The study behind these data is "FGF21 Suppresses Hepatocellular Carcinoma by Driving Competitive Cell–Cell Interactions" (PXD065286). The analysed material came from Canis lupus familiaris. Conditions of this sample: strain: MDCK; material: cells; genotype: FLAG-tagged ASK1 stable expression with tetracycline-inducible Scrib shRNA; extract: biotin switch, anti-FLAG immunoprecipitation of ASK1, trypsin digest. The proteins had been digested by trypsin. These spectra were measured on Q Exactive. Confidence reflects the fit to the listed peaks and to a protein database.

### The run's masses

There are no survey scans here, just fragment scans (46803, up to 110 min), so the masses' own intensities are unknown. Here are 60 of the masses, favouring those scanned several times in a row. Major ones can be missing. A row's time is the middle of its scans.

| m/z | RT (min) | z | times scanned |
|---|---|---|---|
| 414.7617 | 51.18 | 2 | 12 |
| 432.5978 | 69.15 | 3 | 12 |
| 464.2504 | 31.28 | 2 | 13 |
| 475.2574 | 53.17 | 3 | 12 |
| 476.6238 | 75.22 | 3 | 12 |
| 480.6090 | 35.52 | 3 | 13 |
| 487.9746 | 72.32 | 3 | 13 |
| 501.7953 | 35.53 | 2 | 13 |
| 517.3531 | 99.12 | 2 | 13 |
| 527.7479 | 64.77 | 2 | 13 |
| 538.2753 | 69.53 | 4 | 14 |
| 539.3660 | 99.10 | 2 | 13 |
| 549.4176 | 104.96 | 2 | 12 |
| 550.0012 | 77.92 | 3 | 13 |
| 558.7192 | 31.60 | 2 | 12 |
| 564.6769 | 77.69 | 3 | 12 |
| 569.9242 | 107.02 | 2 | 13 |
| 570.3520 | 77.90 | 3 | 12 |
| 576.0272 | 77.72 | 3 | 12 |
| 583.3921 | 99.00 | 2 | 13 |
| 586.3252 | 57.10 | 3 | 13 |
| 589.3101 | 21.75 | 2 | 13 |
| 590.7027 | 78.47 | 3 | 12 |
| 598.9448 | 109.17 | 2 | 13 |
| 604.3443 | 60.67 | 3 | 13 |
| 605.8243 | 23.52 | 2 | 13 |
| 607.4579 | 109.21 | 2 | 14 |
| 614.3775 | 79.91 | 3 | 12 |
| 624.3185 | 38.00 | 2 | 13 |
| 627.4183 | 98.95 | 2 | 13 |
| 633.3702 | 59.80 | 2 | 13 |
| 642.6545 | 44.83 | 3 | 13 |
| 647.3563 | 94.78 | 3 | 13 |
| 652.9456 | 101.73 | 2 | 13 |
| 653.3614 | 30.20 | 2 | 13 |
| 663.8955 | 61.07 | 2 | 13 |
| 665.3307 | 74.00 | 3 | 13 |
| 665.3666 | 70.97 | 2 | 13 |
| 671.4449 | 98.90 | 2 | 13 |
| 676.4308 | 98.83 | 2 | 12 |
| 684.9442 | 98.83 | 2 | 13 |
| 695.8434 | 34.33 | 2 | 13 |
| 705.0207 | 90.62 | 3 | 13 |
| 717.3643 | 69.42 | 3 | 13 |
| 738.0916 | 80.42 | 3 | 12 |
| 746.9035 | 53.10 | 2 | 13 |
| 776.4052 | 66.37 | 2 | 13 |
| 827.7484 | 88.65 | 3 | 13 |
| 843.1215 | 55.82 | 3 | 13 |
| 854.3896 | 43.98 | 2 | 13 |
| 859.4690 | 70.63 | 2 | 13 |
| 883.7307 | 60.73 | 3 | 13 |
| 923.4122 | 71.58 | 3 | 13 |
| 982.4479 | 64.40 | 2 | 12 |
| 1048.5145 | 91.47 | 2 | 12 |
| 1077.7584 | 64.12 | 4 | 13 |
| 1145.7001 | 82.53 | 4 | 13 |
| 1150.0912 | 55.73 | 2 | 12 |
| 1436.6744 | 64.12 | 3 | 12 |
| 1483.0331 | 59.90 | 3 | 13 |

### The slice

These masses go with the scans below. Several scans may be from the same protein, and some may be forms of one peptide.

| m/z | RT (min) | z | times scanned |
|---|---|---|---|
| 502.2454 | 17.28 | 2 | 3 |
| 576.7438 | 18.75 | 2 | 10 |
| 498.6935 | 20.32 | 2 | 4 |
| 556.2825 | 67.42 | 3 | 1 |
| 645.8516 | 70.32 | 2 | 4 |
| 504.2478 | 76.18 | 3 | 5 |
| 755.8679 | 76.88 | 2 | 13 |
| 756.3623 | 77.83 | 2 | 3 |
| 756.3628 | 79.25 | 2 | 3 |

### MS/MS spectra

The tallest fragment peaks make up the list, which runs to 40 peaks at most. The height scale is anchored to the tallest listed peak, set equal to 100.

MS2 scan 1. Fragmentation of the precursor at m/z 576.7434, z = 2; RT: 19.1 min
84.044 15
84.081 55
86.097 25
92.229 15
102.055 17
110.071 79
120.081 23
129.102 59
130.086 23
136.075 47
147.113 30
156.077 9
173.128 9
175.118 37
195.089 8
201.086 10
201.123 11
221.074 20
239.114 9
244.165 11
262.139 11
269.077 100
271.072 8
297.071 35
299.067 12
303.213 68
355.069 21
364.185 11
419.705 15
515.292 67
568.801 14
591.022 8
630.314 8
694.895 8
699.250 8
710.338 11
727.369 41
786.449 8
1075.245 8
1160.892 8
Fragment matches: 175.12 y1; 303.21 y2; 515.29 y4; 630.31 y5; 727.37 y6; 364.19 y6++; 297.07 b2; 710.34 y6-NH3; 419.71 y7-H2O++; 269.08 a2; 84.04 immonium E-H2O; 84.08 immonium K-NH3; 102.06 immonium E; 120.08 immonium F
Suggested sequence: C[+45.9877]FEPDPDKR
ID confidence: 90%
Source protein: mitogen-activated protein kinase kinase kinase (MAP3K5, A0A8C0RVK6)

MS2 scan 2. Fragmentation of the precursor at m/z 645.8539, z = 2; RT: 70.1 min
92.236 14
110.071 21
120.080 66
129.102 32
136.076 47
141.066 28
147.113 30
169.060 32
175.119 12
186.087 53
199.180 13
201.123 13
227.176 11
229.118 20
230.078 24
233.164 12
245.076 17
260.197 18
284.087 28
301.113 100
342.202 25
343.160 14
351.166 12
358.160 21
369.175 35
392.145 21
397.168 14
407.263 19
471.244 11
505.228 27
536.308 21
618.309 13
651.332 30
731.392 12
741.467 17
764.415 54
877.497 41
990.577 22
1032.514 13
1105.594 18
Fragment matches: 147.11 y1; 260.20 y2; 407.26 y3; 536.31 y4; 651.33 y5; 764.42 y6; 877.50 y7; 990.58 y8; 186.09 b2; 301.11 b3; 129.10 y1-H2O; 169.06 b2-NH3; 284.09 b3-NH3; 397.17 b4-NH3; 199.18 internal LL-CO; 201.12 internal DL-CO; 227.18 internal LL; 229.12 internal DL; 230.08 internal ND; 245.08 internal DE; 342.20 internal DLL; 343.16 internal NDL; 358.16 internal IDE; 392.15 internal DEF; 471.24 internal LIDE; 505.23 internal IDEF; 120.08 immonium F
Suggested sequence: ANDLLIDEFLK
ID confidence: 90%
Source protein: mitogen-activated protein kinase kinase kinase (MAP3K5, A0A8C0RVK6)

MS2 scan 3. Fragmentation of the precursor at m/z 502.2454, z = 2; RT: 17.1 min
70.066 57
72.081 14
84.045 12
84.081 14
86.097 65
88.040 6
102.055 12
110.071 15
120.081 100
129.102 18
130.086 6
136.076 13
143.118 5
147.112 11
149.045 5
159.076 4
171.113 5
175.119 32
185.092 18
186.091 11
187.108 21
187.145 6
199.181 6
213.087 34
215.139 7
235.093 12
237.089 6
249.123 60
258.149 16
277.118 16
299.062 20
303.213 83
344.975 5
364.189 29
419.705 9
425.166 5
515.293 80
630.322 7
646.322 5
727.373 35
Against scan 1, the neutral mass is about 149.00 Da lighter. Recurring here: that scan's y1, y2, y4, y5, y6 and y6++.
Fragment matches: 175.12 y1; 303.21 y2; 515.29 y4; 258.15 y4++; 630.32 y5; 727.37 y6; 364.19 y6++; 277.12 b2; 419.71 y7-H2O++; 249.12 a2; 185.09 internal PD-CO; 213.09 internal PD; 425.17 internal PDPD; 70.07 immonium P; 84.05 immonium E-H2O; 84.08 immonium K-NH3; 88.04 immonium D; 102.06 immonium E; 120.08 immonium F
Suggested sequence: FEPDPDKR
ID confidence: 98%
Source protein: mitogen-activated protein kinase kinase kinase (MAP3K5, A0A8C0RVK6)

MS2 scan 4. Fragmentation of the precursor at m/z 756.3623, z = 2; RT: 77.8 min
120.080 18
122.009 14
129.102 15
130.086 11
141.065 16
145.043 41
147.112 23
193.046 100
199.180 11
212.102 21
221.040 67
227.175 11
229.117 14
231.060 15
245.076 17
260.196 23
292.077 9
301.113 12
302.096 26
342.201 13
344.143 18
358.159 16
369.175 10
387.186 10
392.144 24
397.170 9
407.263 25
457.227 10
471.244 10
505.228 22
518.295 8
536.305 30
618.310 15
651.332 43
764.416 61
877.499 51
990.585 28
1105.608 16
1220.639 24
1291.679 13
Relative to scan 2, this peptide measures about 221.02 Da heavier. The peaks in common include that scan's y1, y2, y3, y4, y5, y6, y7 and y8.
Fragment matches: 147.11 y1; 260.20 y2; 407.26 y3; 536.31 y4; 651.33 y5; 764.42 y6; 877.50 y7; 990.59 y8; 1105.61 y9; 1220.64 y10; 1291.68 y11; 221.04 b2; 292.08 b3; 129.10 y1-H2O; 130.09 y1-NH3; 518.30 y4-H2O; 193.05 a2; 199.18 internal LL-CO; 227.18 internal LL; 229.12 internal DL; 231.06 internal N[+0.9840]D; 245.08 internal DE; 302.10 internal AN[+0.9840]D; 342.20 internal DLL; 344.14 internal N[+0.9840]DL; 358.16 internal IDE; 392.14 internal DEF; 457.23 internal N[+0.9840]DLL; 471.24 internal LIDE; 505.23 internal IDEF; 120.08 immonium F
Suggested sequence: AC[+45.9877]AN[+0.9840]DLLIDEFLK
ID confidence: 90%
Source protein: mitogen-activated protein kinase kinase kinase (MAP3K5, A0A8C0RVK6)

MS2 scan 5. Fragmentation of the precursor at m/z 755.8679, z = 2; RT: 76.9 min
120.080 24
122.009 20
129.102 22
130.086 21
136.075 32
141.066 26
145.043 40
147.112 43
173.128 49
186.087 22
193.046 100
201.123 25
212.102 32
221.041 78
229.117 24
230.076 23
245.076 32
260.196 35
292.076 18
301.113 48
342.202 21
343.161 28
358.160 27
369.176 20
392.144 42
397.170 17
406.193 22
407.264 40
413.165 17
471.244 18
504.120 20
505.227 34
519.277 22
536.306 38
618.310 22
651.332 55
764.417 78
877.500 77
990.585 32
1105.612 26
Relative to scan 4, the neutral mass is about 0.99 Da lighter. Recurring here: that scan's y2, y3, y4, y5, y6, y7, y8 and y9.
Fragment matches: 147.11 y1; 260.20 y2; 407.26 y3; 536.31 y4; 651.33 y5; 764.42 y6; 877.50 y7; 990.59 y8; 1105.61 y9; 221.04 b2; 292.08 b3; 129.10 y1-H2O; 130.09 y1-NH3; 519.28 y4-NH3; 504.12 b5-NH3; 193.05 a2; 186.09 internal AN; 201.12 internal DL-CO; 229.12 internal DL; 230.08 internal ND; 245.08 internal DE; 301.11 internal AND; 342.20 internal DLL; 343.16 internal NDL; 358.16 internal IDE; 392.14 internal DEF; 471.24 internal LIDE; 505.23 internal IDEF; 120.08 immonium F
Suggested sequence: AC[+45.9877]ANDLLIDEFLK
ID confidence: 90%
Source protein: mitogen-activated protein kinase kinase kinase (MAP3K5, A0A8C0RVK6)

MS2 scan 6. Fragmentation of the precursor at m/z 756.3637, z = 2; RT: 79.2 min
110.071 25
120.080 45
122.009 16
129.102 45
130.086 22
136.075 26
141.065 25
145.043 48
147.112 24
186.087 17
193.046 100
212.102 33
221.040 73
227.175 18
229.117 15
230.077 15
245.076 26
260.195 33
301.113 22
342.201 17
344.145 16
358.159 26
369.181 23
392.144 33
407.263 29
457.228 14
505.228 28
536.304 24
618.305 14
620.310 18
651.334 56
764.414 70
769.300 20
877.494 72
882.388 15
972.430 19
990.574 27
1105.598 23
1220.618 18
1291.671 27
Same precursor as scan 4. The peaks in common include scan 4's y4, y5, y6, y7, y8, y9, y10 and y11.
Fragment matches: 147.11 y1; 260.20 y2; 407.26 y3; 536.30 y4; 651.33 y5; 764.41 y6; 877.49 y7; 990.57 y8; 1105.60 y9; 1220.62 y10; 1291.67 y11; 221.04 b2; 129.10 y1-H2O; 130.09 y1-NH3; 193.05 a2; 227.18 internal LL; 229.12 internal DL; 245.08 internal DE; 342.20 internal DLL; 344.15 internal N[+0.9840]DL; 358.16 internal IDE; 392.14 internal DEF; 457.23 internal N[+0.9840]DLL; 505.23 internal IDEF; 120.08 immonium F
Suggested sequence: AC[+45.9877]AN[+0.9840]DLLIDEFLK
ID confidence: 90%
Source protein: mitogen-activated protein kinase kinase kinase (MAP3K5, A0A8C0RVK6)

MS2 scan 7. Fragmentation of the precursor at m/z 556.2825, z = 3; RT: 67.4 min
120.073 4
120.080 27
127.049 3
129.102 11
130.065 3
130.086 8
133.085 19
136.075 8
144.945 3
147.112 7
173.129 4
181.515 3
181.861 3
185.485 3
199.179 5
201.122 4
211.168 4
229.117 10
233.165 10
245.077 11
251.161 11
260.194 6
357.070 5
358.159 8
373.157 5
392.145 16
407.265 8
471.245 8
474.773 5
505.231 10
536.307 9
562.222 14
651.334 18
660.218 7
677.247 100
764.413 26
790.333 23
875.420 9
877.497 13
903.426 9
Relative to scan 5, the neutral mass is about 156.10 Da heavier. The peaks in common include that scan's y1, y2, y3, y4, y5, y6 and y7.
Fragment matches: 147.11 y1; 260.19 y2; 407.27 y3; 536.31 y4; 651.33 y5; 764.41 y6; 877.50 y7; 562.22 b5; 677.25 b6; 790.33 b7; 129.10 y1-H2O; 130.09 y1-NH3; 660.22 b6-NH3; 201.12 internal DL-CO; 229.12 internal DL; 245.08 internal DE; 358.16 internal IDE; 392.15 internal DEF; 471.25 internal LIDE; 505.23 internal IDEF; 120.08 immonium F
Suggested sequence: RAC[+45.9877]ANDLLIDEFLK
ID confidence: 90%
Source protein: mitogen-activated protein kinase kinase kinase (MAP3K5, A0A8C0RVK6)

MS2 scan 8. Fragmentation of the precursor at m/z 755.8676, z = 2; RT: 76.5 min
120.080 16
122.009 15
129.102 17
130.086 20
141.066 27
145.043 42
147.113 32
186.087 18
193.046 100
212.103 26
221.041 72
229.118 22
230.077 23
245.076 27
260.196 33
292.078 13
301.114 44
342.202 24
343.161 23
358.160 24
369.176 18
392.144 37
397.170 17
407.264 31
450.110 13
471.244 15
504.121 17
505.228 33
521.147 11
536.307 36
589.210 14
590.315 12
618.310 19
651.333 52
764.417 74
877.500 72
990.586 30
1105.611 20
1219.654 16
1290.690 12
Same precursor as scan 5 and at about the same time. The peaks in common include that scan's y2, y3, y4, y5, y6, y7, y8 and y9.
Fragment matches: 147.11 y1; 260.20 y2; 407.26 y3; 536.31 y4; 651.33 y5; 764.42 y6; 877.50 y7; 990.59 y8; 1105.61 y9; 1219.65 y10; 1290.69 y11; 221.04 b2; 292.08 b3; 521.15 b5; 129.10 y1-H2O; 130.09 y1-NH3; 504.12 b5-NH3; 193.05 a2; 186.09 internal AN; 229.12 internal DL; 230.08 internal ND; 245.08 internal DE; 301.11 internal AND; 342.20 internal DLL; 343.16 internal NDL; 358.16 internal IDE; 392.14 internal DEF; 450.11 internal C[+45.9877]AND; 471.24 internal LIDE; 505.23 internal IDEF; 120.08 immonium F
Suggested sequence: AC[+45.9877]ANDLLIDEFLK
ID confidence: 90%
Source protein: mitogen-activated protein kinase kinase kinase (MAP3K5, A0A8C0RVK6)

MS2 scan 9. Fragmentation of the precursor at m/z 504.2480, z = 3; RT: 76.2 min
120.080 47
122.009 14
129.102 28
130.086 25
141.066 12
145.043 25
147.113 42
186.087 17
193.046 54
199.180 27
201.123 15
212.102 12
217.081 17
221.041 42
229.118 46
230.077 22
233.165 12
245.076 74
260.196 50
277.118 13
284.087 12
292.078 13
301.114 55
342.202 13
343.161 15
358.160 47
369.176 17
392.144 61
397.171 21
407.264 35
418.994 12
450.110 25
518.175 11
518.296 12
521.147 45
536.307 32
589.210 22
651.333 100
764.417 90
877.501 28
The same neutral mass as scan 5, at another charge. Recurring here: scan 5's b3, y1, y2, y3, y4, y5, y6 and y7.
Fragment matches: 147.11 y1; 260.20 y2; 407.26 y3; 536.31 y4; 651.33 y5; 764.42 y6; 877.50 y7; 221.04 b2; 292.08 b3; 521.15 b5; 129.10 y1-H2O; 130.09 y1-NH3; 518.30 y4-H2O; 193.05 a2; 186.09 internal AN; 201.12 internal DL-CO; 217.08 internal DE-CO; 229.12 internal DL; 230.08 internal ND; 245.08 internal DE; 277.12 internal EF; 301.11 internal AND; 342.20 internal DLL; 343.16 internal NDL; 358.16 internal IDE; 392.14 internal DEF; 450.11 internal C[+45.9877]AND; 120.08 immonium F
Suggested sequence: AC[+45.9877]ANDLLIDEFLK
ID confidence: 90%
Source protein: mitogen-activated protein kinase kinase kinase (MAP3K5, A0A8C0RVK6)

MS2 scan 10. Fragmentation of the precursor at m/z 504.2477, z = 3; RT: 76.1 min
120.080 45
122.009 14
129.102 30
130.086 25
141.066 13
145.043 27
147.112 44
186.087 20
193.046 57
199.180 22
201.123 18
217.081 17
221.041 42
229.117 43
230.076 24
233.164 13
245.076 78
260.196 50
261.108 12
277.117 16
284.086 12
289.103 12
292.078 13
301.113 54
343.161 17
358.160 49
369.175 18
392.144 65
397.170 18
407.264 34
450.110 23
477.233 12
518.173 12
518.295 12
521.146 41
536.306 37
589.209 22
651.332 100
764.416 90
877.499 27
Same neutral mass as scan 5, in a different charge state. The peaks in common include that scan's b3, y1, y2, y3, y4, y5, y6 and y7.
Fragment matches: 147.11 y1; 260.20 y2; 407.26 y3; 536.31 y4; 651.33 y5; 764.42 y6; 877.50 y7; 221.04 b2; 292.08 b3; 521.15 b5; 129.10 y1-H2O; 130.09 y1-NH3; 518.30 y4-H2O; 193.05 a2; 186.09 internal AN; 201.12 internal DL-CO; 217.08 internal DE-CO; 229.12 internal DL; 230.08 internal ND; 245.08 internal DE; 277.12 internal EF; 301.11 internal AND; 343.16 internal NDL; 358.16 internal IDE; 392.14 internal DEF; 450.11 internal C[+45.9877]AND; 120.08 immonium F
Suggested sequence: AC[+45.9877]ANDLLIDEFLK
ID confidence: 90%
Source protein: mitogen-activated protein kinase kinase kinase (MAP3K5, A0A8C0RVK6)

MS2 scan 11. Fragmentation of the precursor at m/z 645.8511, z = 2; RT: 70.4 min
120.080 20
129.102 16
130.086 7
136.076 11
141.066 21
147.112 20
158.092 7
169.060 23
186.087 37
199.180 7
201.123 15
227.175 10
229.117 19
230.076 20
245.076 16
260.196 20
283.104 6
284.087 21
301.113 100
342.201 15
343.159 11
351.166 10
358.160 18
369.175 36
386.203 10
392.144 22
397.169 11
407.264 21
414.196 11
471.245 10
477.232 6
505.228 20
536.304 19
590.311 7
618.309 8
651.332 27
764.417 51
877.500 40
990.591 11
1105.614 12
Same precursor as scan 2 and at about the same time. Shared peaks include scan 2's y1, y2, y3, y4, y5, y6, y7 and y8.
Fragment matches: 147.11 y1; 260.20 y2; 407.26 y3; 536.30 y4; 651.33 y5; 764.42 y6; 877.50 y7; 990.59 y8; 1105.61 y9; 186.09 b2; 301.11 b3; 414.20 b4; 129.10 y1-H2O; 130.09 y1-NH3; 169.06 b2-NH3; 283.10 b3-H2O; 284.09 b3-NH3; 397.17 b4-NH3; 158.09 a2; 386.20 a4; 199.18 internal LL-CO; 201.12 internal DL-CO; 227.18 internal LL; 229.12 internal DL; 230.08 internal ND; 245.08 internal DE; 342.20 internal DLL; 343.16 internal NDL; 358.16 internal IDE; 392.14 internal DEF; 471.25 internal LIDE; 505.23 internal IDEF; 120.08 immonium F
Suggested sequence: ANDLLIDEFLK
ID confidence: 99%
Source protein: mitogen-activated protein kinase kinase kinase (MAP3K5, A0A8C0RVK6)

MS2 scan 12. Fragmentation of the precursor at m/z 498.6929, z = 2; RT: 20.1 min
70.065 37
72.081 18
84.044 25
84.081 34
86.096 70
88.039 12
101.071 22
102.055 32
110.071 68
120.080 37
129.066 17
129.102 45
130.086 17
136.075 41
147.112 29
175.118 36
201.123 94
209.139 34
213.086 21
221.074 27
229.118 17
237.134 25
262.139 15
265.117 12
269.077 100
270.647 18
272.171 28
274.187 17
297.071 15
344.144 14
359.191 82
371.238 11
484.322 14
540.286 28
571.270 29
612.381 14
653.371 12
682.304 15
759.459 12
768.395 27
Compared with scan 1, this peptide measures about 156.10 Da lighter. The peaks in common include scan 1's b2. Shifted by that mass: that scan's y2 to 147.11 (y1 here), y4 to 359.19 (y3 here), y6 to 571.27 (y5 here).
Fragment matches: 147.11 y1; 262.14 y2; 359.19 y3; 571.27 y5; 297.07 b2; 129.10 y1-H2O; 130.09 y1-NH3; 682.30 y6-H2O; 269.08 a2; 70.07 immonium P; 84.04 immonium E-H2O; 84.08 immonium K-NH3; 88.04 immonium D; 102.06 immonium E; 120.08 immonium F
Suggested sequence: C[+45.9877]FEPDPDK
ID confidence: 90%
Source protein: mitogen-activated protein kinase kinase kinase (MAP3K5, A0A8C0RVK6)
Probably co-isolated: DIDIHEVR [z=2] - 175.12 y1; 229.12 b2; 274.19 y2; 344.14 b3; 540.29 y4; 653.37 y5; 768.40 y6

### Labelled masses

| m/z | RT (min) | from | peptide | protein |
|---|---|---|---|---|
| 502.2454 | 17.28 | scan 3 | FEPDPDKR | MAP3K5 |
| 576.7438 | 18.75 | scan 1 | C[+45.9877]FEPDPDKR | MAP3K5 |
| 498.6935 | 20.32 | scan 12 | C[+45.9877]FEPDPDK | MAP3K5 |
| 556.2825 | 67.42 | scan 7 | RAC[+45.9877]ANDLLIDEFLK | MAP3K5 |
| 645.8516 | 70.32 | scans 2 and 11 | ANDLLIDEFLK | MAP3K5 |
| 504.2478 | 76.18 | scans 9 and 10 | AC[+45.9877]ANDLLIDEFLK | MAP3K5 |
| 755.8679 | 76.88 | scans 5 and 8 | AC[+45.9877]ANDLLIDEFLK | MAP3K5 |
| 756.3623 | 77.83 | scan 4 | AC[+45.9877]AN[+0.9840]DLLIDEFLK | MAP3K5 |
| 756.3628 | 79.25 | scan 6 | AC[+45.9877]AN[+0.9840]DLLIDEFLK | MAP3K5 |

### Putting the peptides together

- Scans 1, 2, 3, 4, 5, 6, 7, 8, 9, 10, 11 and 12: 6 peptides of mitogen-activated protein kinase kinase kinase (MAP3K5, A0A8C0RVK6). These scans cover residues 910-931 of its 1366 residues.